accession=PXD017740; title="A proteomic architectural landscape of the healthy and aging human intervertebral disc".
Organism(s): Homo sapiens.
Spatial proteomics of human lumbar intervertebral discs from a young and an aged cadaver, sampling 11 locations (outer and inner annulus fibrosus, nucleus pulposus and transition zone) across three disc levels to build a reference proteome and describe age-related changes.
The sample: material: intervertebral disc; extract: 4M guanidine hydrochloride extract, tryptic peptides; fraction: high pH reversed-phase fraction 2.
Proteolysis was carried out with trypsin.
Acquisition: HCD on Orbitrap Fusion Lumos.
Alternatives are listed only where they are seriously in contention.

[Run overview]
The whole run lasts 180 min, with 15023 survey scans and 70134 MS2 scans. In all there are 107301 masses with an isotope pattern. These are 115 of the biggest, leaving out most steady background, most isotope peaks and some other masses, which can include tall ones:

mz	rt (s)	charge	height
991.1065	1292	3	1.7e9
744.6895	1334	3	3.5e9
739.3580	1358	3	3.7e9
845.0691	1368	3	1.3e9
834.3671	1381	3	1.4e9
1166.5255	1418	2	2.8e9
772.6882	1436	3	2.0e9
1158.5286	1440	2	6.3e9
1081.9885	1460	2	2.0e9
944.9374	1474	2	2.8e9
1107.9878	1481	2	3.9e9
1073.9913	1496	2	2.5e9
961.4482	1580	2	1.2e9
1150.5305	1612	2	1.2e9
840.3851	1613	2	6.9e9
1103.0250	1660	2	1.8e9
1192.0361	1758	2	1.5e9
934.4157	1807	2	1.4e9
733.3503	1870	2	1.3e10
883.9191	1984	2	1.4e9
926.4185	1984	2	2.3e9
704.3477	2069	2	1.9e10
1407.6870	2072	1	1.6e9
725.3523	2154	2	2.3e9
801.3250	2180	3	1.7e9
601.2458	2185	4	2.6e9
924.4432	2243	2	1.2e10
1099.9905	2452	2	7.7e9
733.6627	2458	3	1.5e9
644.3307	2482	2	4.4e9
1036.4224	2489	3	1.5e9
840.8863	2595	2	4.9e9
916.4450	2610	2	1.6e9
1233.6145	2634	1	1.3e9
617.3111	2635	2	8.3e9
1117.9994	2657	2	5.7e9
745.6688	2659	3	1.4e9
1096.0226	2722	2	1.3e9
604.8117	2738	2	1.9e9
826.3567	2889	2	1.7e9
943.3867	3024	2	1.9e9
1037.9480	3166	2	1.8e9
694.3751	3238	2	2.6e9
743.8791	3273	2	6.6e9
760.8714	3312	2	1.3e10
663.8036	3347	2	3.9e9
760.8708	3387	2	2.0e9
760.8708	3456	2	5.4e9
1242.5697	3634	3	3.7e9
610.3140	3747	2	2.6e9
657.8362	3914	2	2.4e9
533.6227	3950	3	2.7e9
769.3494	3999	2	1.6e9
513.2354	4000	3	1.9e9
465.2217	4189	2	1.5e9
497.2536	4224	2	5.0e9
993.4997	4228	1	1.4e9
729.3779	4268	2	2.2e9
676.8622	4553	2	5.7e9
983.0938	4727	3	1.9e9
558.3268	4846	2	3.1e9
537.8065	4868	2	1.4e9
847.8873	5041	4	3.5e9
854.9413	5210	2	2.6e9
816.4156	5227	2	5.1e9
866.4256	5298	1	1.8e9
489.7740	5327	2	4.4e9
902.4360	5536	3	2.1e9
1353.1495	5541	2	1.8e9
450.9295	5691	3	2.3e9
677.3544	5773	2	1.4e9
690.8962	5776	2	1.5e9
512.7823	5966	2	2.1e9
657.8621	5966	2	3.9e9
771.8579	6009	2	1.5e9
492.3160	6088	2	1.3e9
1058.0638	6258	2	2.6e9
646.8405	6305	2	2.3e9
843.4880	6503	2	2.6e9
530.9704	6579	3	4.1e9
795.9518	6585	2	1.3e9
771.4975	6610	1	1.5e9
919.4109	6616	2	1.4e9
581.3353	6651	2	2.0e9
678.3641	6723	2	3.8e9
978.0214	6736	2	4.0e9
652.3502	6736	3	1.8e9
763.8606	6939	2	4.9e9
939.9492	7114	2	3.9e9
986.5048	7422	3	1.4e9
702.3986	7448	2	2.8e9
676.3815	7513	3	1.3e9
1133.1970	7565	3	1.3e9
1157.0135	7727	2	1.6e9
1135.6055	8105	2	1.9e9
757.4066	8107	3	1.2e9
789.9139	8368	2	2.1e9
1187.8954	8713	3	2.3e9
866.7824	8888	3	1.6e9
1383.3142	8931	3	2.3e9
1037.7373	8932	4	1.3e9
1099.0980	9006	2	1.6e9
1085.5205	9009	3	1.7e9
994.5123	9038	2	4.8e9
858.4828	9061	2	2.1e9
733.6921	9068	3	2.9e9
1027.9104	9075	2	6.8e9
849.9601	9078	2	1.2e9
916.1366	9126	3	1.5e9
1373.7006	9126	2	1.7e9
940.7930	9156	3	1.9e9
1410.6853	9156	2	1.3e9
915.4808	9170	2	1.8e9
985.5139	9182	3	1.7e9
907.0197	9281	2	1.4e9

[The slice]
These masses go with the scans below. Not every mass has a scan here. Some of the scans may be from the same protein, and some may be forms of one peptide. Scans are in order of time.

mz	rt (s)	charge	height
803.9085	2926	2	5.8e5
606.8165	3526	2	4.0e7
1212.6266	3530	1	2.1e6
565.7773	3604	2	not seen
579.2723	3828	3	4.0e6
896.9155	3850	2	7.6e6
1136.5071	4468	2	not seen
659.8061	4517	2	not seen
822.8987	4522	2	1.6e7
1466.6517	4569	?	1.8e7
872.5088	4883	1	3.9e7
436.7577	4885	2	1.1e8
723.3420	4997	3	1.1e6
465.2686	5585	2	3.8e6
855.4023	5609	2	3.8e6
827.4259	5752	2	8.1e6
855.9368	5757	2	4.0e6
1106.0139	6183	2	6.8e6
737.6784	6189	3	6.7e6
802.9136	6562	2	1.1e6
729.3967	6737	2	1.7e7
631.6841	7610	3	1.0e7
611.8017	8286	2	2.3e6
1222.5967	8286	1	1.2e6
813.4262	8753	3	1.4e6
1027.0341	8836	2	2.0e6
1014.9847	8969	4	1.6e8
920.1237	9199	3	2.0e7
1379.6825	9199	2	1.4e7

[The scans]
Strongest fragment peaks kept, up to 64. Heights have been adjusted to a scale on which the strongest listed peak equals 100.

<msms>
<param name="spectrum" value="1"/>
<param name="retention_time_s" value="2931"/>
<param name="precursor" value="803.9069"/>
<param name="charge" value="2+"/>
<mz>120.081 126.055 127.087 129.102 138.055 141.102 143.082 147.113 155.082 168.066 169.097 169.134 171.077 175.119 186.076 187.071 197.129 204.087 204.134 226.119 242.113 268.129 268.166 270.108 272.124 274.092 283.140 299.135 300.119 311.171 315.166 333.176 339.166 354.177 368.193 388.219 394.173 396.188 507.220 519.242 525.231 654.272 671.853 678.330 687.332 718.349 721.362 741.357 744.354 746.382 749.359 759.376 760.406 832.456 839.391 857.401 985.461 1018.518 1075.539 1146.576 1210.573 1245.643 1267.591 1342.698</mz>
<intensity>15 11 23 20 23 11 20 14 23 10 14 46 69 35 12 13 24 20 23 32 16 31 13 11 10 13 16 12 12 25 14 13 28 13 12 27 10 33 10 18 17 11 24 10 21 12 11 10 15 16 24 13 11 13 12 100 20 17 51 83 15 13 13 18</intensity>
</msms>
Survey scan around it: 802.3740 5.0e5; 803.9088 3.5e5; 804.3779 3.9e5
Proposed peptides: {"YTPVAGGETQEVTVR": "very high, 99%"}
From: Collagen alpha-1(XII) chain (COL12A1, Q99715)
Peak annotations: 175.12 (y1), 671.85 (y13(2+)), 832.46 (y7), 1018.52 (y9), 1075.54 (y10), 1146.58 (y11), 1245.64 (y12), 1342.70 (y13)

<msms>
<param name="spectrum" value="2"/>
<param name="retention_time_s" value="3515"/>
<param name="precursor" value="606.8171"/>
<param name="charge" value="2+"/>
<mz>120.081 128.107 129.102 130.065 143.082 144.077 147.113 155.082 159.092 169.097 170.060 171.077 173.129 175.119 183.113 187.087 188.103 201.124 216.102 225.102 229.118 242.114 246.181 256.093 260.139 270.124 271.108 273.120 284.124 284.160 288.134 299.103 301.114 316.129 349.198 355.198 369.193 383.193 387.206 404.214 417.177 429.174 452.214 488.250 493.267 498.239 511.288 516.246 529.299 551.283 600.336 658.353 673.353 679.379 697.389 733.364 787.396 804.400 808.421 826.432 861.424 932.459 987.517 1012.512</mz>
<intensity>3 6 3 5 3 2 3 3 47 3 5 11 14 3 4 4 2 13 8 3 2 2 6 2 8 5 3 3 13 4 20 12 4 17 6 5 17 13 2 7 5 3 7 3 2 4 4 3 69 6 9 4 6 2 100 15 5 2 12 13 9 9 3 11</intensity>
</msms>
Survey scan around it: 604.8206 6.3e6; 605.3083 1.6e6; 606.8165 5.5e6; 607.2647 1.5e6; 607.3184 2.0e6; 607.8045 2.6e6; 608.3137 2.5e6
Proposed peptides: {"VTWEPAPGEVK": "very high, 99%"}
From: Collagen alpha-1(XII) chain (COL12A1, Q99715)
Peak annotations: 129.10 (y1-H2O), 147.11 (y1), 155.08 (internal PG), 159.09 (immonium W), 169.10 (internal PA), 173.13 (a2), 183.11 (b2-H2O), 201.12 (b2), 229.12 (internal EV), 246.18 (y2), 260.14 (internal TW-CO), 270.12 (internal TW-H2O), 284.12 (internal PGE), 288.13 (internal TW), 316.13 (internal WE), 349.20 (y7(2+)), 369.19 (b3-H2O), 383.19 (internal PGEV), 387.21 (b3), 417.18 (internal TWE), 452.21 (internal PAPGE), 488.25 (a4), 498.24 (b4-H2O), 511.29 (y5-H2O), 516.25 (b4), 529.30 (y5), 551.28 (internal PAPGEV), 600.34 (y6), 679.38 (y7-H2O), 697.39 (y7), 808.42 (y8-H2O), 826.43 (y8), 1012.51 (y9)

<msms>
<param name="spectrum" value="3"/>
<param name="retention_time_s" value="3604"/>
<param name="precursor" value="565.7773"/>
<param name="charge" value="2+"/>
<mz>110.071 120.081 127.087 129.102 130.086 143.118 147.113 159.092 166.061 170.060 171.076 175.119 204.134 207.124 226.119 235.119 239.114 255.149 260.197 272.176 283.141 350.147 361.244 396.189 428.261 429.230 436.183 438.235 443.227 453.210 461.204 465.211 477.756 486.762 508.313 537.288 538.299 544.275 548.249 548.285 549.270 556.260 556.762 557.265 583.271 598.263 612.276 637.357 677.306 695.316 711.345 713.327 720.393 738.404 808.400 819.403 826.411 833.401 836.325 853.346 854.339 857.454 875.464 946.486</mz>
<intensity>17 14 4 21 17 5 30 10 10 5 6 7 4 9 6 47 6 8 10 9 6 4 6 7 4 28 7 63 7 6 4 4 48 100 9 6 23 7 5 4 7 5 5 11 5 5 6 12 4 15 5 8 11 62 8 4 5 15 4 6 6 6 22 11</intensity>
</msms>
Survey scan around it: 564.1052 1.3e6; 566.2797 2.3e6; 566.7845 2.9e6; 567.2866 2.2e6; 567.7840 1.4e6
Proposed peptides: {"(carb)-DPHTEFTLK": "high, 85%"}
From: Collagen alpha-1(XII) chain (COL12A1, Q99715)
Peak annotations: 110.07 (immonium H), 120.08 (immonium F), 129.10 (y1-H2O), 130.09 (y1-NH3), 147.11 (y1), 207.12 (internal PH-CO), 235.12 (internal PH), 239.11 (internal HT), 260.20 (y2), 361.24 (y3), 429.23 (y7-H2O(2+)), 436.18 (b7(2+)), 438.24 (y7(2+)), 465.21 (internal PHTE), 477.76 (y8-H2O(2+)), 486.76 (y8(2+)), 508.31 (y4), 557.27 (precursor-NH3(2+)), 612.28 (internal PHTEF), 637.36 (y5), 713.33 (internal PHTEFT), 720.39 (y6-H2O), 738.40 (y6), 853.35 (b7-H2O), 857.45 (y7-H2O), 875.46 (y7)

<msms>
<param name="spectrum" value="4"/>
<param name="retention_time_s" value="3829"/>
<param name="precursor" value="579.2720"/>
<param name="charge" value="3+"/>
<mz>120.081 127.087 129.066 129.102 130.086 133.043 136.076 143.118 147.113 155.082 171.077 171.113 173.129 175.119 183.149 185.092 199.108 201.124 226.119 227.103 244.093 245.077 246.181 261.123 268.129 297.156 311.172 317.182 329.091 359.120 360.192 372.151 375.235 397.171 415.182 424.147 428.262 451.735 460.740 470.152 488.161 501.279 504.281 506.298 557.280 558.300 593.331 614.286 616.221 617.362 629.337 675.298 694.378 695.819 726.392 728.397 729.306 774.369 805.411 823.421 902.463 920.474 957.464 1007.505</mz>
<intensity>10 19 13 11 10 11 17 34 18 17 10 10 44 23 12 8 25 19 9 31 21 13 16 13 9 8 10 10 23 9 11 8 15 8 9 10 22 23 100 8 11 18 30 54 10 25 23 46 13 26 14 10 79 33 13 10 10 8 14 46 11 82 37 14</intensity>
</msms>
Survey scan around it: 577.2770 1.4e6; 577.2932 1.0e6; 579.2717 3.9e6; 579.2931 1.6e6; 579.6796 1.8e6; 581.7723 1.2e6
Proposed peptides: {"GANEDELSPETSPYVK": "very high, 99%"}
From: Collagen alpha-2(XI) chain (COL11A2, P13942)
Peak annotations: 129.07 (b2), 129.10 (y1-H2O), 130.09 (y1-NH3), 136.08 (immonium Y), 147.11 (y1), 173.13 (internal LS-CO), 185.09 (internal SP), 199.11 (internal PE-CO), 201.12 (internal LS), 227.10 (internal PE), 244.09 (internal NE), 245.08 (internal ED), 246.18 (y2), 261.12 (internal PY), 359.12 (internal NED), 360.19 (internal PYV), 372.15 (b4), 415.18 (internal SPET), 451.74 (y8-H2O(2+)), 460.74 (y8(2+)), 470.15 (b5-NH3), 488.16 (internal NEDE), 506.30 (y4), 593.33 (y5), 616.22 (b6), 675.30 (internal PETSPY), 694.38 (y6), 729.31 (b7), 805.41 (y7-H2O), 823.42 (y7), 902.46 (y8-H2O), 920.47 (y8), 1007.51 (y9)

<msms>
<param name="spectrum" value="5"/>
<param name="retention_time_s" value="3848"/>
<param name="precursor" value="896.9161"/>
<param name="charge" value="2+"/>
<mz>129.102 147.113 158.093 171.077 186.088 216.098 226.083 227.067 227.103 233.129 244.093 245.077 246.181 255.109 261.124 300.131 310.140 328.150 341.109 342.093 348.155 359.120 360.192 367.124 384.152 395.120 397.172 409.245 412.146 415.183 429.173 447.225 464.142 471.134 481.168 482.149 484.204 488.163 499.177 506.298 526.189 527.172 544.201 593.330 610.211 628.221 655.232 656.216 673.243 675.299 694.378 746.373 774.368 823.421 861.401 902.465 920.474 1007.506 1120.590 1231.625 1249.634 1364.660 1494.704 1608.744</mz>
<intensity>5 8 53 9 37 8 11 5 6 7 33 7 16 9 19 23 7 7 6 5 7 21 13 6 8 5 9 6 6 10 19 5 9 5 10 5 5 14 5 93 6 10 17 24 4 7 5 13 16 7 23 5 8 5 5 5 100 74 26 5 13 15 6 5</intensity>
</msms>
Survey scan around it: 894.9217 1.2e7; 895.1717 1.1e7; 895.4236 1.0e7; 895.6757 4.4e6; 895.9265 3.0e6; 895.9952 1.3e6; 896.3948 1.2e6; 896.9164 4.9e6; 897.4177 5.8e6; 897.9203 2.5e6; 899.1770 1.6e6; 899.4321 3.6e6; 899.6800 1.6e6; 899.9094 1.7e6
Against scan 4, the neutral mass is about 57.02 Da heavier. Recurring here: scan 4's y1, y2, y4, y5, y6, y7, y8 and y9. Moved by the same mass: that scan's b2 to 186.09, b4 to 429.17, b6 to 673.24.
Proposed peptides: {"(cam)-GANEDELSPETSPYVK": "low, 50%"}
From: Collagen alpha-2(XI) chain (COL11A2, P13942), if the peptide is right
Peak annotations: 129.10 (y1-H2O), 147.11 (y1), 158.09 (a2), 186.09 (b2), 216.10 (internal NE-CO), 226.08 (internal NE-H2O), 227.07 (internal ED-H2O), 227.10 (internal PE), 233.13 (internal PY-CO), 244.09 (internal NE), 245.08 (internal ED), 246.18 (y2), 261.12 (internal PY), 300.13 (b3), 310.14 (internal PET-H2O), 328.15 (internal PET), 341.11 (internal NED-H2O), 348.16 (internal SPY), 359.12 (internal NED), 360.19 (internal PYV), 409.25 (y3), 412.15 (b4-NH3), 415.18 (internal SPET), 429.17 (b4), 447.23 (internal SPYV), 488.16 (internal NEDE), 506.30 (y4), 526.19 (b5-H2O), 527.17 (b5-NH3), 544.20 (b5), 593.33 (y5), 655.23 (b6-H2O), 656.22 (b6-NH3), 673.24 (b6), 675.30 (internal PETSPY), 694.38 (y6), 823.42 (y7), 902.47 (y8-H2O), 920.47 (y8), 1007.51 (y9), 1120.59 (y10), 1231.63 (y11-H2O), 1249.63 (y11), 1364.66 (y12)

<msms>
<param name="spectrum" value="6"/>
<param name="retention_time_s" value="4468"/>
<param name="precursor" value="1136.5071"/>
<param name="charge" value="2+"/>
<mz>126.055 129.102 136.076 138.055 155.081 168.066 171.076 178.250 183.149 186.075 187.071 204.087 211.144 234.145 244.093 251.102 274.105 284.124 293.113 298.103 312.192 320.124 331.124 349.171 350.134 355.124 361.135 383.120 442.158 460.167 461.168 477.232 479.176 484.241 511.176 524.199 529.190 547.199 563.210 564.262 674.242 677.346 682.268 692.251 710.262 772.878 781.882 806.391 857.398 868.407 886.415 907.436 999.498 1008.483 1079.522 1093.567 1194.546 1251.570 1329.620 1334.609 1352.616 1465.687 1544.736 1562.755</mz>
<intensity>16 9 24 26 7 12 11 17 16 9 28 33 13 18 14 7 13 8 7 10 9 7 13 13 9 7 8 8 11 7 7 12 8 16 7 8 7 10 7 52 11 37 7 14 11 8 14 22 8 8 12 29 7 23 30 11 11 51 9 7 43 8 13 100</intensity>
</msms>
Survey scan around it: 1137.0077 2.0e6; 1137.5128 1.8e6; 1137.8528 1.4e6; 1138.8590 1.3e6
Proposed peptides: {"YSSGEGEPLTGDATTELSQDSK": "very high, 99%"}
From: Collagen alpha-1(XII) chain (COL12A1, Q99715)
Peak annotations: 129.10 (y1-H2O), 136.08 (immonium Y), 183.15 (internal PL-CO), 187.07 (internal GE), 211.14 (internal PL), 234.15 (y2), 244.09 (internal QD), 251.10 (b2), 274.11 (internal SGE), 284.12 (internal GEP), 312.19 (internal PLT), 320.12 (b3-H2O), 331.12 (internal SQD), 349.17 (y3), 361.14 (internal SSGE), 477.23 (y4), 484.24 (internal PLTGD), 524.20 (b5), 563.21 (b6-H2O), 564.26 (y5), 677.35 (y6), 682.27 (a7), 692.25 (b7-H2O), 710.26 (b7), 772.88 (y15-H2O(2+)), 781.88 (y15(2+)), 806.39 (y7), 907.44 (y8), 1008.48 (y9), 1079.52 (y10), 1194.55 (y11), 1251.57 (y12), 1334.61 (y13-H2O), 1352.62 (y13), 1544.74 (y15-H2O), 1562.76 (y15)

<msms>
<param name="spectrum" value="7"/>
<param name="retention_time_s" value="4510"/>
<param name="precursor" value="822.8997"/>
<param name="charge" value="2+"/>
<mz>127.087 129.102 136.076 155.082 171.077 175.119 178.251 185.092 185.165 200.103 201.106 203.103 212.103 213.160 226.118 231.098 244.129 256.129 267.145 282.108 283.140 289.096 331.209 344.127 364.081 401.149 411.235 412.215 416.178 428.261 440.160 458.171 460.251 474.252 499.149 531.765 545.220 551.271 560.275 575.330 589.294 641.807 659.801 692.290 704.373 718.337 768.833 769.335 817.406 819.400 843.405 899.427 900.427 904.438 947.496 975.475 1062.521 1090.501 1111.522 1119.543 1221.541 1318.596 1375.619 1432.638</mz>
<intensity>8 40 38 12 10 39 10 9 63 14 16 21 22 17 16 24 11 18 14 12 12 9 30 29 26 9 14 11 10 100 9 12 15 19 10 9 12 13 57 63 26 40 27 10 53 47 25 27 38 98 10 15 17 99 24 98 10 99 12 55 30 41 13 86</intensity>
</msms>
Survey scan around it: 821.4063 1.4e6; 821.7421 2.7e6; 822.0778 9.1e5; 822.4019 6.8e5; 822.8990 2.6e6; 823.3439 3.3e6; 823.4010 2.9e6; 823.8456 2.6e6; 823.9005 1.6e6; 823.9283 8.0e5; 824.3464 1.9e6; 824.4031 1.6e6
Proposed peptides: {"LVGGPMDASVEEEGVR": "very high, 99%"}
From: Cystatin-C (CST3, P01034)
Peak annotations: 127.09 (internal GP-CO), 155.08 (internal GP), 175.12 (y1), 185.17 (a2), 212.10 (internal GGP), 213.16 (b2), 331.21 (y3), 344.13 (internal PMD), 401.15 (internal GPMD), 460.25 (y4), 589.29 (y5), 659.80 (y12(2+)), 718.34 (y6), 817.41 (y7), 904.44 (y8), 975.48 (y9), 1090.50 (y10), 1221.54 (y11), 1318.60 (y12), 1375.62 (y13), 1432.64 (y14)

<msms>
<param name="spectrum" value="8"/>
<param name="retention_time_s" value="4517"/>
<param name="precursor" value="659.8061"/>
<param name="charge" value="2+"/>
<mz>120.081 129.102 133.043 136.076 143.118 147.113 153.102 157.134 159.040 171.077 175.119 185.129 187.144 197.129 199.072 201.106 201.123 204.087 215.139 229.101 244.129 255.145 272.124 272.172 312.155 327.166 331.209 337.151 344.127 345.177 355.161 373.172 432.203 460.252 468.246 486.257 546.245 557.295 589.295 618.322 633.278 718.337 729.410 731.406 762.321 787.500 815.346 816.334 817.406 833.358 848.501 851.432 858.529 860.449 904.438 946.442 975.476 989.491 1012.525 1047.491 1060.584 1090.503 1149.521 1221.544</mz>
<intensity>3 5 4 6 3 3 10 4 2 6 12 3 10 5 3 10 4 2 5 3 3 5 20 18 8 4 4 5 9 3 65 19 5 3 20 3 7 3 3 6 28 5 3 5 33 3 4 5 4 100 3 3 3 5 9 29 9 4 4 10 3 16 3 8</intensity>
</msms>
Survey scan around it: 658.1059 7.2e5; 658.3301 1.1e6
Compared with scan 7, the neutral mass is about 326.19 Da lighter. The peaks in common include scan 7's y4, y5, y6, y7, y8, y9, y10 and y11.
Proposed peptides: {"PMDASVEEEGVR": "high, 90%"}
From: Cystatin-C (CST3, P01034)
Peak annotations: 175.12 (y1), 201.11 (a2), 229.10 (b2), 331.21 (y3), 344.13 (b3), 460.25 (y4), 589.30 (y5), 718.34 (y6), 817.41 (y7), 904.44 (y8), 975.48 (y9), 1090.50 (y10), 1221.54 (y11)

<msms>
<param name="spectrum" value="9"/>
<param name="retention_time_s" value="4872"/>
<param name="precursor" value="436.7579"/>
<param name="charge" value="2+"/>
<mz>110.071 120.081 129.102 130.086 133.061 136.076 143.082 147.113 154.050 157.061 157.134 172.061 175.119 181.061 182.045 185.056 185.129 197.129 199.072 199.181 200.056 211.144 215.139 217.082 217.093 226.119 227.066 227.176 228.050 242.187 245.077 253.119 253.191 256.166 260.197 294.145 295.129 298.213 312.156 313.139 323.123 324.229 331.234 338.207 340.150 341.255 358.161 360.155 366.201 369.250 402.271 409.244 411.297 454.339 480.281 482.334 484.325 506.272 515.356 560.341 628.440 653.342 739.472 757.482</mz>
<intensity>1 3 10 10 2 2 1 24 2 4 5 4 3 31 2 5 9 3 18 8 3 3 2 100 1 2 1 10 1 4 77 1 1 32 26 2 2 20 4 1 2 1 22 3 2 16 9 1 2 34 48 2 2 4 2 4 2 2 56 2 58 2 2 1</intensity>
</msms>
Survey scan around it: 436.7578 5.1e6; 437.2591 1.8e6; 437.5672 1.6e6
Proposed peptides: {"DELLAAIK": "very high, 99%"}
From: Collagen alpha-1(XII) chain (COL12A1, Q99715)
Peak annotations: 129.10 (y1-H2O), 130.09 (y1-NH3), 143.08 (internal AA), 147.11 (y1), 157.13 (internal LA-CO), 185.13 (internal LA), 199.18 (internal LL-CO), 217.08 (a2), 227.07 (b2-H2O), 227.18 (internal LL), 242.19 (y2-H2O), 245.08 (b2), 256.17 (internal LAA), 260.20 (y2), 298.21 (internal LLA), 331.23 (y3), 340.15 (b3-H2O), 358.16 (b3), 369.25 (internal LLAA), 402.27 (y4), 515.36 (y5), 628.44 (y6), 739.47 (y7-H2O), 757.48 (y7)

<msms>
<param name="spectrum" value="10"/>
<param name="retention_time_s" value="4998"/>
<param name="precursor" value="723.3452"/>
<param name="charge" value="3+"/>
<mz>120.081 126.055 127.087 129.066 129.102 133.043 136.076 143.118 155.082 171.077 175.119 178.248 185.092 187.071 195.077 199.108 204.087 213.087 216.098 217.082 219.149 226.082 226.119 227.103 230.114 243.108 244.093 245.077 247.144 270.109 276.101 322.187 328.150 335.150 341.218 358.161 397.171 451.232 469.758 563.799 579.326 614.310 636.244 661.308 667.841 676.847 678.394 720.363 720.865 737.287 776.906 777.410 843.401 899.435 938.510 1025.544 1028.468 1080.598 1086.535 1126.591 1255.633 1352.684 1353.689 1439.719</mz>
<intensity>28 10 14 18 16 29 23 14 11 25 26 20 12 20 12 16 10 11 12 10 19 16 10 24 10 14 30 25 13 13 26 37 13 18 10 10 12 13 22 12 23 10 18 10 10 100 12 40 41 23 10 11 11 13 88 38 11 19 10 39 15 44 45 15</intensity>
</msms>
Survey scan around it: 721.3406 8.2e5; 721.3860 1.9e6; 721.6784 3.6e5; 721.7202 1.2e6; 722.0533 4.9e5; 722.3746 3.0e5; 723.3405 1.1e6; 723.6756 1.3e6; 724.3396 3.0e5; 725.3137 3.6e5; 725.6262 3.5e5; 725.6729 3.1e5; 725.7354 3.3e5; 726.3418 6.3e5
Relative to scan 4, the neutral mass is about 432.22 Da heavier. The peaks in common include scan 4's b2. Moved by the same mass: scan 4's y1 to 579.33 (y4 here), y2 to 678.39 (y5 here), y4 to 938.51 (y7 here), y5 to 1025.54 (y8 here), y6 to 1126.59 (y9 here).
Proposed peptides: {"GANEDELSPETSPYVKEFR": "very high, 99%"}
From: Collagen alpha-2(XI) chain (COL11A2, P13942)
Peak annotations: 120.08 (immonium F), 129.07 (b2), 136.08 (immonium Y), 175.12 (y1), 185.09 (internal SP), 199.11 (internal PE-CO), 216.10 (internal NE-CO), 217.08 (internal ED-CO), 226.08 (b3-NH3), 226.12 (y3(2+)), 227.10 (internal PE), 243.11 (b3), 244.09 (internal NE), 245.08 (internal ED), 322.19 (y2), 328.15 (internal PET), 358.16 (internal DEL), 451.23 (y3), 469.76 (y7(2+)), 563.80 (y9(2+)), 579.33 (y4), 667.84 (y11-H2O(2+)), 676.85 (y11(2+)), 678.39 (y5), 720.36 (y12(2+)), 720.87 (y12(2+) isotope), 776.91 (y13(2+)), 777.41 (y13(2+) isotope), 938.51 (y7), 1025.54 (y8), 1126.59 (y9), 1255.63 (y10), 1352.68 (y11), 1353.69 (y11 isotope), 1439.72 (y12)

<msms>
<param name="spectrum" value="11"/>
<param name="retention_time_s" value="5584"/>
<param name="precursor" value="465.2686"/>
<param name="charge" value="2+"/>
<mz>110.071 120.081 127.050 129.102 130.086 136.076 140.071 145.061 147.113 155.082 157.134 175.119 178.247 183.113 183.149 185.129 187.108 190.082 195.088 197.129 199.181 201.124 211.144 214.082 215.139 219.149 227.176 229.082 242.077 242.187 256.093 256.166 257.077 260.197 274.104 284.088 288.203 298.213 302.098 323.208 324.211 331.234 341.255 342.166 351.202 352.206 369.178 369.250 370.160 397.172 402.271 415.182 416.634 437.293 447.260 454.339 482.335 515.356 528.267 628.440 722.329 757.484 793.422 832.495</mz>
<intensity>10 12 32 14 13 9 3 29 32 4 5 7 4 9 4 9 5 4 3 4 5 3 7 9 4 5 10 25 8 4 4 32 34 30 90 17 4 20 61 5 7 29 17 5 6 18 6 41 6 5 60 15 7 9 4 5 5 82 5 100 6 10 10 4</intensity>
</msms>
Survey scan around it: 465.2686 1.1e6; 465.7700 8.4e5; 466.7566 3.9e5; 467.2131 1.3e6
Relative to scan 9, this peptide measures about 57.02 Da heavier. The peaks in common include scan 9's y1, y2, y3, y4, y5, y6 and y7. Moved by the same mass: scan 9's b2 to 302.10, b3 to 415.18.
Proposed peptides: {"(cam)-DELLAAIK": "moderate, 65%", "D(cam)ELLAAIK": "very low, 15%"}
The peaks do not settle the modification site.
From: Collagen alpha-1(XII) chain (COL12A1, Q99715)
Peak annotations, taking the likeliest candidate: 129.10 (y1-H2O), 130.09 (y1-NH3), 145.06 (a1), 147.11 (y1), 157.13 (internal LA-CO), 185.13 (internal LA), 199.18 (internal LL-CO), 227.18 (internal LL), 242.19 (y2-H2O), 256.17 (internal LAA), 260.20 (y2), 274.10 (a2), 284.09 (b2-H2O), 298.21 (internal LLA), 302.10 (b2), 331.23 (y3), 369.25 (internal LLAA), 397.17 (b3-H2O), 402.27 (y4), 415.18 (b3), 515.36 (y5), 528.27 (b4), 628.44 (y6), 757.48 (y7)

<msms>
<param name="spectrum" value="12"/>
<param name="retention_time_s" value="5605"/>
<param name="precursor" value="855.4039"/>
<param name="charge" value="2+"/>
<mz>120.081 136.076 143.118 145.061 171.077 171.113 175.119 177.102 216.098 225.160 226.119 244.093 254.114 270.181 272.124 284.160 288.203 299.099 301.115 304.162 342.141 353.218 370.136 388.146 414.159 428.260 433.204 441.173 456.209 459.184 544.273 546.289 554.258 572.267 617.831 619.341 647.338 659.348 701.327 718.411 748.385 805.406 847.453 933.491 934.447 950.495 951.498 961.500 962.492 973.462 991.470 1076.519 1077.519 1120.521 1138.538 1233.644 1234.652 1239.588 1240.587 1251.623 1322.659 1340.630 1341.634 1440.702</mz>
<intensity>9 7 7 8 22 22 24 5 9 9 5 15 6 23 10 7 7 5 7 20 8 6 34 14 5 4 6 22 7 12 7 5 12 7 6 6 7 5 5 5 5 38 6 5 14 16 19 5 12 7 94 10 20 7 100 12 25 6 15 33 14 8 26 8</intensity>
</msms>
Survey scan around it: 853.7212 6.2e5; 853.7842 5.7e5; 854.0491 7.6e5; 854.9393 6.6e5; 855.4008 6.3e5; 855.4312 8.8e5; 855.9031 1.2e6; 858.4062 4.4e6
Proposed peptides: {"SGAGDALFGEGTTLEER": "very high, 99%"}
From: Collagen alpha-1(XII) chain (COL12A1, Q99715)
Peak annotations: 120.08 (immonium F), 145.06 (b2), 175.12 (y1), 216.10 (b3), 244.09 (internal AGD), 301.12 (internal GAGD), 304.16 (y2), 370.14 (b5-H2O), 388.15 (b5), 433.20 (y3), 441.17 (b6-H2O), 459.18 (b6), 544.27 (a7), 546.29 (y4), 554.26 (b7-H2O), 572.27 (b7), 647.34 (y5), 701.33 (b8-H2O), 748.39 (y6), 805.41 (y7), 934.45 (y8), 973.46 (y9-H2O), 991.47 (y9), 1120.52 (y10-H2O), 1138.54 (y10), 1251.62 (y11), 1322.66 (y12)

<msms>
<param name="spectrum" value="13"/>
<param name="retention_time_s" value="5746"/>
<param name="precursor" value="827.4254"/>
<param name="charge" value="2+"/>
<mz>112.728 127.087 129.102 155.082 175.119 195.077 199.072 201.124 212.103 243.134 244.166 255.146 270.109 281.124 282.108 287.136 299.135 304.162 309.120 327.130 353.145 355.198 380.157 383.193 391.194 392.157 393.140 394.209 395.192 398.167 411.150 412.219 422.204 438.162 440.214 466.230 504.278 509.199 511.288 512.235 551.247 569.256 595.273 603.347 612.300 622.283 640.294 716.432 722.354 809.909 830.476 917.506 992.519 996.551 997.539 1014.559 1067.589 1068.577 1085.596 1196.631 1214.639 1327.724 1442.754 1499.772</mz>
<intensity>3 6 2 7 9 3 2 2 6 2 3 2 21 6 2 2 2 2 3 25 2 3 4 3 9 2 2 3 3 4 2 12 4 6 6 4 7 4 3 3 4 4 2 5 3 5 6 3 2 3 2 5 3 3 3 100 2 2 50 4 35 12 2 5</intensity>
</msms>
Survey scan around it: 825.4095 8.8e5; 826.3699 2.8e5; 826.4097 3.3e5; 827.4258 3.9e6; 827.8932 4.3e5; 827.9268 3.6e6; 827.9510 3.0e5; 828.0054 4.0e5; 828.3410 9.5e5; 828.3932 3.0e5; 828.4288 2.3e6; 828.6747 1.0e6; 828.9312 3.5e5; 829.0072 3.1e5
Proposed peptides: {"GPGDLEAPSNLVISER": "very high, 99%"}
From: Collagen alpha-1(XII) chain (COL12A1, Q99715)
Peak annotations: 127.09 (a2), 155.08 (b2), 175.12 (y1), 201.12 (internal IS), 212.10 (b3), 243.13 (internal LE), 270.11 (internal PGD), 287.14 (y2-NH3), 299.14 (a4), 304.16 (y2), 309.12 (b4-H2O), 327.13 (b4), 383.19 (internal PGDL), 391.19 (y3), 412.22 (a5), 422.20 (b5-H2O), 440.21 (b5), 504.28 (y4), 511.29 (internal PSNLV), 512.24 (internal PGDLE), 551.25 (b6-H2O), 569.26 (b6), 603.35 (y5), 612.30 (a7), 622.28 (b7-H2O), 640.29 (b7), 716.43 (y6), 830.48 (y7), 917.51 (y8), 996.55 (y9-H2O), 997.54 (y9-NH3), 1014.56 (y9), 1067.59 (y10-H2O), 1068.58 (y10-NH3), 1085.60 (y10), 1196.63 (y11-H2O), 1214.64 (y11), 1327.72 (y12), 1442.75 (y13), 1499.77 (y14)

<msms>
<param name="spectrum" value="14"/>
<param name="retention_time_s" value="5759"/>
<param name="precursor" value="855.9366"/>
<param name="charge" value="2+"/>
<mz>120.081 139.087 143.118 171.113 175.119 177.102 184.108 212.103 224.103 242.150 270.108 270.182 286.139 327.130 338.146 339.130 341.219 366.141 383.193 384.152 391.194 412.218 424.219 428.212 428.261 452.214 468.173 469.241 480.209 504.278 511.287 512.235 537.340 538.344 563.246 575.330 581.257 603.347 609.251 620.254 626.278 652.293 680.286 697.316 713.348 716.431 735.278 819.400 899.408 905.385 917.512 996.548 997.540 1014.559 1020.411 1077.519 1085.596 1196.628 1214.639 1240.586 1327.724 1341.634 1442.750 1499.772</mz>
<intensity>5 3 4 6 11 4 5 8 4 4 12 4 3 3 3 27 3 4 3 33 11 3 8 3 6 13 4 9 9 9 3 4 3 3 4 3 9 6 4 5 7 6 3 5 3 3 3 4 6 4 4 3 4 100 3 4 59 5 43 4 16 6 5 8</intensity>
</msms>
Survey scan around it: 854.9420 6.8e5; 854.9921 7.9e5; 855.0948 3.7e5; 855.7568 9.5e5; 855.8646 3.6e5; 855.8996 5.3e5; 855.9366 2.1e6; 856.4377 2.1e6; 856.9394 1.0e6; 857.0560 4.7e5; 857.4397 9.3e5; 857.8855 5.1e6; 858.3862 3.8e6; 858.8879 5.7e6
Proposed peptides: {"(cam)-GPGDLEAPSNLVISER": "low, 50%"}
From: Collagen alpha-1(XII) chain (COL12A1, Q99715), if the peptide is right
Peak annotations: 175.12 (y1), 184.11 (a2), 212.10 (b2), 270.11 (internal PGD), 286.14 (internal GDL), 366.14 (b4-H2O), 383.19 (internal PGDL), 384.15 (b4), 391.19 (y3), 412.22 (internal PSNL), 504.28 (y4), 511.29 (internal PSNLV), 512.24 (internal PGDLE), 603.35 (y5), 626.28 (b6), 697.32 (b7), 716.43 (y6), 917.51 (y8), 996.55 (y9-H2O), 997.54 (y9-NH3), 1014.56 (y9), 1085.60 (y10), 1196.63 (y11-H2O), 1214.64 (y11), 1327.72 (y12), 1442.75 (y13), 1499.77 (y14)

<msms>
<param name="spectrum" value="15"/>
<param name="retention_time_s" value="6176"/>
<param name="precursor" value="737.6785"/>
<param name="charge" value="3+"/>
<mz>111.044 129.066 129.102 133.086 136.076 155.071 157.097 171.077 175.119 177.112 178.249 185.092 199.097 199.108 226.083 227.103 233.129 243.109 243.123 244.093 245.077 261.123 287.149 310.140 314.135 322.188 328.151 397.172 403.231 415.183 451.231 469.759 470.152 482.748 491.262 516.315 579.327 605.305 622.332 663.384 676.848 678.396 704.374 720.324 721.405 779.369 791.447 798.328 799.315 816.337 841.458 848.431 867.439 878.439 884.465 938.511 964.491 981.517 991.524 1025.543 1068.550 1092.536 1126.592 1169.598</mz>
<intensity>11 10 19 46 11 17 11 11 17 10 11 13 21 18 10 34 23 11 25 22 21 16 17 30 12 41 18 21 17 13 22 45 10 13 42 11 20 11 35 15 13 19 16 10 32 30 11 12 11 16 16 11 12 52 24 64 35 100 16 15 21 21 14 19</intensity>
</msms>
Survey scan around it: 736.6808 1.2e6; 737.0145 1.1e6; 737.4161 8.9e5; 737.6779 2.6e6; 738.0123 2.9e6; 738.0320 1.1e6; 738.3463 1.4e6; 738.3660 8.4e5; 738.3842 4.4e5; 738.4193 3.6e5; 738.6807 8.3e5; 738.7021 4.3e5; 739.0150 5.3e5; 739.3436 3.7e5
Against scan 10, the neutral mass is about 43.00 Da heavier. The peaks in common include scan 10's b2, b3, y1, y2 and y3. Moved by the same mass, divided by the ion's charge: that scan's y4 to 622.33, y5 to 721.41, y7 to 981.52, y7(2+) to 491.26, y8 to 1068.55.
Proposed peptides: {"GANEDELSPETSPYVK(carb)EFR": "high, 90%"}
From: Collagen alpha-2(XI) chain (COL11A2, P13942)
Peak annotations: 129.07 (b2), 136.08 (immonium Y), 175.12 (y1), 226.08 (b3-NH3), 243.11 (b3), 310.14 (internal PET-H2O), 314.14 (internal SPE), 322.19 (y2), 328.15 (internal PET), 415.18 (internal SPET), 451.23 (y3), 470.15 (b5-NH3), 482.75 (y7-NH3(2+)), 491.26 (y7(2+)), 605.31 (y4-NH3), 622.33 (y4), 704.37 (y5-NH3), 721.41 (y5), 798.33 (b8-H2O), 799.32 (b8-NH3), 816.34 (b8), 867.44 (y6-NH3), 884.47 (y6), 964.49 (y7-NH3), 981.52 (y7), 1068.55 (y8), 1169.60 (y9)

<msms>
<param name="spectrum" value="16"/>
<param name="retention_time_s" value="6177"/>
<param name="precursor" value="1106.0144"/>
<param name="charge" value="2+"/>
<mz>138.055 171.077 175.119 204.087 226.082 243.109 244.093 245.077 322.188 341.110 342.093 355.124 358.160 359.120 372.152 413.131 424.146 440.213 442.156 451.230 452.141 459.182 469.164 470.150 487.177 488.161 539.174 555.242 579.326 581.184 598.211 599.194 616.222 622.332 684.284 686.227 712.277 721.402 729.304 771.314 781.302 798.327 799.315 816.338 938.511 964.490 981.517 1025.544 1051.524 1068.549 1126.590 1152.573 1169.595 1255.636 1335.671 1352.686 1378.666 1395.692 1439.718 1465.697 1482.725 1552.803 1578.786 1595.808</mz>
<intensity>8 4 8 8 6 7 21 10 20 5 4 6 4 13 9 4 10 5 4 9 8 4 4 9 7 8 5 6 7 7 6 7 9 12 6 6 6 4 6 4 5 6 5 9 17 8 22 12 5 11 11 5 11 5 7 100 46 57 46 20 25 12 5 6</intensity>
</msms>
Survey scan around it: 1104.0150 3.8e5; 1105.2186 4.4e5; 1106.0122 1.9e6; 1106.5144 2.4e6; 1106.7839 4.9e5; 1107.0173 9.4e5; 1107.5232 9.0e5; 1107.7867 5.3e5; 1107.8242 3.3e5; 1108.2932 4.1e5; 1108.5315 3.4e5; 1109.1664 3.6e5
Same neutral mass as scan 15, at another charge and at about the same time. Recurring here: scan 15's y1, y2, y3, y4, y5, y7, y8 and y9.
Proposed peptides: {"GANEDELSPETSPYVK(carb)EFR": "high, 85%"}
From: Collagen alpha-2(XI) chain (COL11A2, P13942)
Peak annotations: 175.12 (y1), 226.08 (b3-NH3), 243.11 (b3), 244.09 (internal NE), 245.08 (internal ED), 322.19 (y2), 341.11 (internal NED-H2O), 355.12 (b4-NH3), 358.16 (internal DEL), 359.12 (internal NED), 372.15 (b4), 451.23 (y3), 459.18 (a5), 469.16 (b5-H2O), 470.15 (b5-NH3), 487.18 (b5), 488.16 (internal NEDE), 598.21 (b6-H2O), 599.19 (b6-NH3), 616.22 (b6), 622.33 (y4), 712.28 (b7-NH3), 721.40 (y5), 729.30 (b7), 798.33 (b8-H2O), 799.32 (b8-NH3), 816.34 (b8), 964.49 (y7-NH3), 981.52 (y7), 1051.52 (y8-NH3), 1068.55 (y8), 1152.57 (y9-NH3), 1169.60 (y9), 1378.67 (y11-NH3), 1395.69 (y11), 1465.70 (y12-NH3), 1482.73 (y12), 1578.79 (y13-NH3), 1595.81 (y13)

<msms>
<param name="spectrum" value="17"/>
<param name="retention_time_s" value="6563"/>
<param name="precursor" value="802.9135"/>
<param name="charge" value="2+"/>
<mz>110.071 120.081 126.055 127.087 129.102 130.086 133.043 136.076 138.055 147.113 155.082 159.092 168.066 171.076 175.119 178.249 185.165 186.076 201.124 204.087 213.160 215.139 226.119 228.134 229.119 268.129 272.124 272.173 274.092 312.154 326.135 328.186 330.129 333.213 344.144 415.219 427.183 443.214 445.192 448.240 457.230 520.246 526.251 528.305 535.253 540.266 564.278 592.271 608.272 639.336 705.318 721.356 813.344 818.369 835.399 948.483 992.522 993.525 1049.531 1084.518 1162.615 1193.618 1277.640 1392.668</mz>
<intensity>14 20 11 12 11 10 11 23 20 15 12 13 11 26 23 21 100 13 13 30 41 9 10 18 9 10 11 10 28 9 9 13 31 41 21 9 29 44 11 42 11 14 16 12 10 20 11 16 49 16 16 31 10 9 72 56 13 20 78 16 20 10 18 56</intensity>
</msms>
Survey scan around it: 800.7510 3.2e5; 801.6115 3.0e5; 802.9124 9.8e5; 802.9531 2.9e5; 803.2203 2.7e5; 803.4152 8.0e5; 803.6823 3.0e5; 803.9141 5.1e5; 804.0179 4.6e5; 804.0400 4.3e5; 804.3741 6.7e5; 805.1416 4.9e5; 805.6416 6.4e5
Proposed peptides: {"IVDDLTINLC(cam)N(deam)SVK": "very high, 99%"}
From: Collagen alpha-1(XII) chain (COL12A1, Q99715)
Peak annotations: 129.10 (y1-H2O), 130.09 (y1-NH3), 133.04 (immonium C(cam)), 147.11 (y1), 185.17 (a2), 201.12 (internal DL-CO), 213.16 (b2), 215.14 (internal LT), 228.13 (internal IN), 229.12 (internal DL), 328.19 (b3), 330.13 (internal VDD), 333.21 (y3), 344.14 (internal DDL), 415.22 (a4), 443.21 (b4), 445.19 (internal DDLT), 448.24 (y4), 608.27 (y5), 721.36 (y6), 818.37 (y7-NH3), 835.40 (y7), 948.48 (y8), 1049.53 (y9), 1162.62 (y10), 1277.64 (y11), 1392.67 (y12)

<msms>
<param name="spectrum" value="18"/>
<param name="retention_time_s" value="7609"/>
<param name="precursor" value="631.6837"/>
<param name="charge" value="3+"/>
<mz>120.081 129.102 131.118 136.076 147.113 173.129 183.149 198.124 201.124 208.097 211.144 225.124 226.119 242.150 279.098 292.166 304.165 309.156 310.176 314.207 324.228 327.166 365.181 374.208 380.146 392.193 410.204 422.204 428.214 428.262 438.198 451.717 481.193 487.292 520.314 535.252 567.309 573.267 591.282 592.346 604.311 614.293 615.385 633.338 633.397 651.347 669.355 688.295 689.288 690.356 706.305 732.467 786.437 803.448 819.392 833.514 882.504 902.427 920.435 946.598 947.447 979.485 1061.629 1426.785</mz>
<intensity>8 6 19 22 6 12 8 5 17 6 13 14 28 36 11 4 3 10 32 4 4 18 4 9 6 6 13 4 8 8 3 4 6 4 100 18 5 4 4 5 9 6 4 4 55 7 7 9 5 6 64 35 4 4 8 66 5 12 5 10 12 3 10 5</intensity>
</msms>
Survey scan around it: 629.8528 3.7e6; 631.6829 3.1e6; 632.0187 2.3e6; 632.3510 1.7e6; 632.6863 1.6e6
Proposed peptides: {"LQPQTTYDITVLPIYK": "very high, 99%"}
From: Collagen alpha-1(XII) chain (COL12A1, Q99715)
Peak annotations: 129.10 (y1-H2O), 136.08 (immonium Y), 147.11 (y1), 173.13 (internal TV-CO), 183.15 (internal LP-CO), 198.12 (internal QP-CO), 201.12 (internal TV), 211.14 (internal LP), 225.12 (b2-NH3), 226.12 (internal QP), 242.15 (b2), 279.10 (internal YD), 292.17 (y2-H2O), 309.16 (internal PQT-H2O), 310.18 (y2), 314.21 (internal ITV), 324.23 (internal LPI), 327.17 (internal PQT), 374.21 (internal PIY), 380.15 (internal TYD), 428.21 (internal PQTT), 481.19 (internal TTYD), 487.29 (internal LPIY), 520.31 (y4), 591.28 (internal PQTTY), 633.40 (y5), 651.35 (b6-H2O), 669.36 (b6), 706.31 (internal PQTTYD), 732.47 (y6), 833.51 (y7), 946.60 (y8), 947.45 (b8), 1061.63 (y9), 1426.79 (y12)

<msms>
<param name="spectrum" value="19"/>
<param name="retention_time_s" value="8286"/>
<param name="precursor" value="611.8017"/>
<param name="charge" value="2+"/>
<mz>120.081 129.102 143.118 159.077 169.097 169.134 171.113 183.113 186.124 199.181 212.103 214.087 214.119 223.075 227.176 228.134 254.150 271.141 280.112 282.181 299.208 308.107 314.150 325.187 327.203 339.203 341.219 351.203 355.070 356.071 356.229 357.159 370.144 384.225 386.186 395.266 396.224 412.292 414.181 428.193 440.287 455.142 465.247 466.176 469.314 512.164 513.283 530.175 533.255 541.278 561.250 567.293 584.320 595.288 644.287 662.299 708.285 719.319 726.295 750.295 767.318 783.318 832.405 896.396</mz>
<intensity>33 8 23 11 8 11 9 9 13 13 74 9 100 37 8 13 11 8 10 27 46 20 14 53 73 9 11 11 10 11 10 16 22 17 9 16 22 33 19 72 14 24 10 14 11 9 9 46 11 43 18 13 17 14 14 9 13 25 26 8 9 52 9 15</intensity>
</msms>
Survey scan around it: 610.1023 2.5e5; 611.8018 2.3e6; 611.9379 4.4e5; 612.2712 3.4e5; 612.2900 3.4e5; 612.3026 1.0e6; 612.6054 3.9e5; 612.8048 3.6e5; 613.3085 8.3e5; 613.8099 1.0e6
Proposed peptides: {"GGVLLGPVC(cam)FM(ox)G": "very high, 99%"}
From: Collagen alpha-2(XI) chain (COL11A2, P13942)
Peak annotations: 120.08 (immonium F), 159.08 (y2-CH4SO), 186.12 (a3), 214.12 (b3), 223.08 (y2), 254.15 (internal GPV), 299.21 (a4), 327.20 (b4), 357.16 (internal PVC(cam)), 370.14 (y3), 412.29 (a5), 414.18 (internal GPVC(cam)), 440.29 (b5), 455.14 (internal C(cam)FM(ox)), 466.18 (y4-CH4SO), 512.16 (y4-H2O), 530.18 (y4), 662.30 (y6-CH4SO), 719.32 (y7-CH4SO), 726.30 (y6), 783.32 (y7), 832.41 (y8-CH4SO), 896.40 (y8)

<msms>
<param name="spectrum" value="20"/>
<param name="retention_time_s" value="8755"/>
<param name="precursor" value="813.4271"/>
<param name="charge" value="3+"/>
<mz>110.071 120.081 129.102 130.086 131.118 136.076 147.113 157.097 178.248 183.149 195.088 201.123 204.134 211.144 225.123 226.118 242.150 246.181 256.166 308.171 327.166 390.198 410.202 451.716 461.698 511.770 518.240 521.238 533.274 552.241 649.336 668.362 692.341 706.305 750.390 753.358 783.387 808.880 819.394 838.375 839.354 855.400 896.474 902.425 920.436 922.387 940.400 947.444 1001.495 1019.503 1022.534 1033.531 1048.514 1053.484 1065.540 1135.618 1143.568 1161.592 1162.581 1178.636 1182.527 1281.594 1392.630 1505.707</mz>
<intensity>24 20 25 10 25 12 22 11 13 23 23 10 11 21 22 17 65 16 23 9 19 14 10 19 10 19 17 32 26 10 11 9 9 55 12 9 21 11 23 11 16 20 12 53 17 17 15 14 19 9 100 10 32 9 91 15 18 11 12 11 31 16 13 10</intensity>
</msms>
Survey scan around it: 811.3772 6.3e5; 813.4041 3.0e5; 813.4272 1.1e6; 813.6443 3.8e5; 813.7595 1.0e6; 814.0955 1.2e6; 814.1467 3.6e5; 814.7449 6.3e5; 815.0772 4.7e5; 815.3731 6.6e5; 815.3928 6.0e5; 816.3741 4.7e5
Compared with scan 18, the neutral mass is about 545.23 Da heavier. The peaks in common include scan 18's b2, b8 and y1. Moved by the same mass: that scan's y2 to 855.40 (y7 here), y4 to 1065.54 (y9 here).
Proposed peptides: {"LQPQTTYDITVLPIYK(carb)MGEGK": "high, 90%"}
From: Collagen alpha-1(XII) chain (COL12A1, Q99715)
Peak annotations: 129.10 (y1-H2O), 130.09 (y1-NH3), 136.08 (immonium Y), 147.11 (y1), 204.13 (y2), 225.12 (b2-NH3), 242.15 (b2), 327.17 (internal PQT), 390.20 (y4), 521.24 (y5), 533.27 (y9(2+)), 692.34 (y6), 706.31 (internal PQTTYD), 838.38 (y7-NH3), 855.40 (y7), 947.44 (b8), 1048.51 (y9-NH3), 1065.54 (y9), 1143.57 (b10-H2O)

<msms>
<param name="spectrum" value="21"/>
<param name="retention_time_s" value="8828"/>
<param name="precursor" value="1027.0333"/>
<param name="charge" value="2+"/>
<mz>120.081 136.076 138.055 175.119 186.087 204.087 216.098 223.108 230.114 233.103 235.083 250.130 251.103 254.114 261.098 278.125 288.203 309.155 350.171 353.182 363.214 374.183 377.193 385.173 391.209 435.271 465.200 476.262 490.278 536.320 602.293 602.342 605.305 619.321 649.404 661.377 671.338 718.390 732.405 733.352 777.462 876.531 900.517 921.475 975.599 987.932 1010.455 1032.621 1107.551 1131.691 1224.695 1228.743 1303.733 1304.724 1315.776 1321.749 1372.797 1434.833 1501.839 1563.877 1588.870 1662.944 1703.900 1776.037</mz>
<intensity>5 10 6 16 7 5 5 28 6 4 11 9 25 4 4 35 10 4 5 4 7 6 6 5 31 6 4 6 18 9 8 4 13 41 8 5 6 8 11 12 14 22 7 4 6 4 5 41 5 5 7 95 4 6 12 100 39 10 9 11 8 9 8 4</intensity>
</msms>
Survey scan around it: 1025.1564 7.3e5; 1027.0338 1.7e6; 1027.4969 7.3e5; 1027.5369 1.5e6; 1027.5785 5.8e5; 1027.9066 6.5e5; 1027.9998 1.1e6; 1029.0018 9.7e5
Proposed peptides: {"SYVDSEGSPVGVVQLTFLR": "very high, 99%"}
From: Collagen alpha-2(XI) chain (COL11A2, P13942)
Peak annotations: 120.08 (immonium F), 136.08 (immonium Y), 175.12 (y1), 223.11 (a2), 251.10 (b2), 288.20 (y2), 350.17 (b3), 435.27 (y3), 465.20 (b4), 536.32 (y4), 649.40 (y5), 777.46 (y6), 876.53 (y7), 975.60 (y8), 1032.62 (y9), 1131.69 (y10), 1228.74 (y11), 1315.78 (y12), 1372.80 (y13), 1501.84 (y14), 1588.87 (y15), 1703.90 (y16)

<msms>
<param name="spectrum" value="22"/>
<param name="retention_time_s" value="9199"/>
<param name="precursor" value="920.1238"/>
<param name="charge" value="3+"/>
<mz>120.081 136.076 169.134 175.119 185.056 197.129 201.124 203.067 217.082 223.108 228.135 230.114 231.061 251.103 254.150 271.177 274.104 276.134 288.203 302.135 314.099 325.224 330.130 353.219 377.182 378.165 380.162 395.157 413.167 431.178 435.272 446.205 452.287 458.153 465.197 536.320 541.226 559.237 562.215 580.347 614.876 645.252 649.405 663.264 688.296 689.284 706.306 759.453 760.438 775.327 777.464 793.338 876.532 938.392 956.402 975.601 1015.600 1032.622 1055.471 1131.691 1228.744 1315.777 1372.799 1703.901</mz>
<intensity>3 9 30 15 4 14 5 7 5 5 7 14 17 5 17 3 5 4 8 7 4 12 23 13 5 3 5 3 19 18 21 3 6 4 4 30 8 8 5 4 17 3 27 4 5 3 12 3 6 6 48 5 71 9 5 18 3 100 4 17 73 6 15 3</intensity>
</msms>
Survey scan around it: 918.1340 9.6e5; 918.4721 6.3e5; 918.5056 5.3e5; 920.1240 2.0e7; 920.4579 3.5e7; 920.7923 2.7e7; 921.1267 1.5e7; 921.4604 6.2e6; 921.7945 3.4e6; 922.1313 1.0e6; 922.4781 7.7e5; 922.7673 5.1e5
Compared with scan 21, this peptide measures about 705.30 Da heavier. Shared peaks include that scan's y7, y8, y9, y10, y11, y12, y13 and y16. Moved by the same mass: scan 21's b2 to 956.40 (b8 here), b3 to 1055.47 (b9 here).
Proposed peptides: {"DDVTQFSYVDSEGSPVGVVQLTFLR": "very high, 99%"}
From: Collagen alpha-2(XI) chain (COL11A2, P13942)
Peak annotations: 120.08 (immonium F), 136.08 (immonium Y), 169.13 (internal PV-CO), 175.12 (y1), 197.13 (internal PV), 201.12 (internal VT), 203.07 (a2), 217.08 (internal SE), 223.11 (internal SY-CO), 228.14 (internal VQ), 230.11 (internal TQ), 231.06 (b2), 251.10 (internal SY), 254.15 (internal PVG), 271.18 (y2-NH3), 274.10 (internal SEG), 276.13 (internal QF), 288.20 (y2), 302.14 (a3), 330.13 (b3), 353.22 (internal PVGV), 377.18 (internal TQF), 378.17 (internal YVD), 413.17 (b4-H2O), 431.18 (b4), 435.27 (y3), 452.29 (internal PVGVV), 465.20 (internal SYVD), 536.32 (y4), 541.23 (b5-H2O), 559.24 (b5), 580.35 (internal PVGVVQ), 614.88 (y11(2+)), 649.41 (y5), 688.30 (b6-H2O), 689.28 (b6-NH3), 706.31 (b6), 759.45 (y6-H2O), 760.44 (y6-NH3), 775.33 (b7-H2O), 777.46 (y6), 793.34 (b7), 876.53 (y7), 938.39 (b8-H2O), 956.40 (b8), 975.60 (y8), 1015.60 (y9-NH3), 1032.62 (y9), 1055.47 (b9), 1131.69 (y10), 1228.74 (y11), 1315.78 (y12), 1372.80 (y13), 1703.90 (y16)

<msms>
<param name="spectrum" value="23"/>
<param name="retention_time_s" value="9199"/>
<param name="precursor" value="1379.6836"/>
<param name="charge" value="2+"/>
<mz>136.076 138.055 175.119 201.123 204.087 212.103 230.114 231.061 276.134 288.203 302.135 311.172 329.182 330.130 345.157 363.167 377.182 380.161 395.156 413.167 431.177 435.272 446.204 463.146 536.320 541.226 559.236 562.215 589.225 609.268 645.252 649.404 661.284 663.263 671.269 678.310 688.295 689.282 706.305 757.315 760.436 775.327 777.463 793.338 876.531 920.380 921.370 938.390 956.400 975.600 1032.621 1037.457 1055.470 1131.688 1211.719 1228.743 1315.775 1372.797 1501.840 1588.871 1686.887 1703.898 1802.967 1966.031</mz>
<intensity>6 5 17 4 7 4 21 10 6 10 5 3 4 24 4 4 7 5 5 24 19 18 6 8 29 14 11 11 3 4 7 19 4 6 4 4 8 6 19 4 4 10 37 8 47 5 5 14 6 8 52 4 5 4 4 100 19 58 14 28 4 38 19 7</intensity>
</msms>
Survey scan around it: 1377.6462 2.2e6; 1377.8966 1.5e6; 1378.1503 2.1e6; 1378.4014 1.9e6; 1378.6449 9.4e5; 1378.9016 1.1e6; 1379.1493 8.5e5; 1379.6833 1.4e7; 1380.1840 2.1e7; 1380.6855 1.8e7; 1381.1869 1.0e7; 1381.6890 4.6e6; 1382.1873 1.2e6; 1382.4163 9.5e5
The same neutral mass as scan 22, at another charge and at about the same time. Recurring here: scan 22's y7, y8, y9, y10, y11, y12, y13 and y16.
Proposed peptides: {"DDVTQFSYVDSEGSPVGVVQLTFLR": "very high, 99%"}
From: Collagen alpha-2(XI) chain (COL11A2, P13942)
Peak annotations: 136.08 (immonium Y), 175.12 (y1), 201.12 (internal VT), 212.10 (internal TQ-H2O), 230.11 (internal TQ), 231.06 (b2), 276.13 (internal QF), 288.20 (y2), 302.14 (a3), 311.17 (internal VTQ-H2O), 329.18 (internal VTQ), 330.13 (b3), 345.16 (internal QFS-H2O), 363.17 (internal QFS), 377.18 (internal TQF), 413.17 (b4-H2O), 431.18 (b4), 435.27 (y3), 536.32 (y4), 541.23 (b5-H2O), 559.24 (b5), 649.40 (y5), 678.31 (a6), 688.30 (b6-H2O), 689.28 (b6-NH3), 706.31 (b6), 760.44 (y6-NH3), 775.33 (b7-H2O), 777.46 (y6), 793.34 (b7), 876.53 (y7), 938.39 (b8-H2O), 956.40 (b8), 975.60 (y8), 1032.62 (y9), 1037.46 (b9-H2O), 1055.47 (b9), 1131.69 (y10), 1211.72 (y11-NH3), 1228.74 (y11), 1315.78 (y12), 1372.80 (y13), 1501.84 (y14), 1588.87 (y15), 1703.90 (y16), 1802.97 (y17), 1966.03 (y18)

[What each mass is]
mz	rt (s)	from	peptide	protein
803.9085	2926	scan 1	YTPVAGGETQEVTVR	COL12A1
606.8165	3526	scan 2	VTWEPAPGEVK	COL12A1
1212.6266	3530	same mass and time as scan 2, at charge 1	VTWEPAPGEVK	COL12A1
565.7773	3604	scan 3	(carb)-DPHTEFTLK	COL12A1
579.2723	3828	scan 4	GANEDELSPETSPYVK	COL11A2
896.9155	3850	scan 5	(cam)-GANEDELSPETSPYVK (uncertain)	COL11A2, if the peptide is right
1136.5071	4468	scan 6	YSSGEGEPLTGDATTELSQDSK	COL12A1
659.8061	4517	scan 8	PMDASVEEEGVR	CST3
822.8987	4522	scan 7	LVGGPMDASVEEEGVR	CST3
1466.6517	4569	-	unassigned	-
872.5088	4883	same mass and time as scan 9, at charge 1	DELLAAIK	COL12A1
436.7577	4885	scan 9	DELLAAIK	COL12A1
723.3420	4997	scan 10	GANEDELSPETSPYVKEFR	COL11A2
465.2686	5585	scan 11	(cam)-DELLAAIK (site uncertain)	COL12A1
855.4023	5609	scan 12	SGAGDALFGEGTTLEER	COL12A1
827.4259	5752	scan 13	GPGDLEAPSNLVISER	COL12A1
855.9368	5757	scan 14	(cam)-GPGDLEAPSNLVISER (only a guess)	COL12A1, if the peptide is right
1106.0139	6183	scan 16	GANEDELSPETSPYVK(carb)EFR	COL11A2
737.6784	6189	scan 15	GANEDELSPETSPYVK(carb)EFR	COL11A2
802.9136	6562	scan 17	IVDDLTINLC(cam)N(deam)SVK	COL12A1
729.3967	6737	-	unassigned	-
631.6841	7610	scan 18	LQPQTTYDITVLPIYK	COL12A1
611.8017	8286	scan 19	GGVLLGPVC(cam)FM(ox)G	COL11A2
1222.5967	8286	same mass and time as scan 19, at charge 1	GGVLLGPVC(cam)FM(ox)G	COL11A2
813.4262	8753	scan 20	LQPQTTYDITVLPIYK(carb)MGEGK	COL12A1
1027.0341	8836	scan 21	SYVDSEGSPVGVVQLTFLR	COL11A2
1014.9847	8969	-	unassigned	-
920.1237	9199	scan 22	DDVTQFSYVDSEGSPVGVVQLTFLR	COL11A2
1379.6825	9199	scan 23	DDVTQFSYVDSEGSPVGVVQLTFLR	COL11A2

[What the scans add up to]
- Scans 1, 2, 3, 6, 9, 11, 12, 13, 17, 18 and 20: 10 peptides of Collagen alpha-1(XII) chain (COL12A1, Q99715). These scans cover residues 201-208, 487-495, 848-862, 889-905, 979-1000, 1055-1075, 1105-1115 and 1367-1396 of its 3063 residues. Scan 14 may belong here too.
- Scans 4, 10, 15, 16, 19, 21, 22 and 23: 5 peptides of Collagen alpha-2(XI) chain (COL11A2, P13942). These scans cover residues 1617-1641, 1668-1686 and 1725-1736 of its 1736 residues. Scan 5 may belong here too.
- Scans 7 and 8: 2 peptides of Cystatin-C (CST3, P01034). These scans cover residues 35-50 of its 146 residues.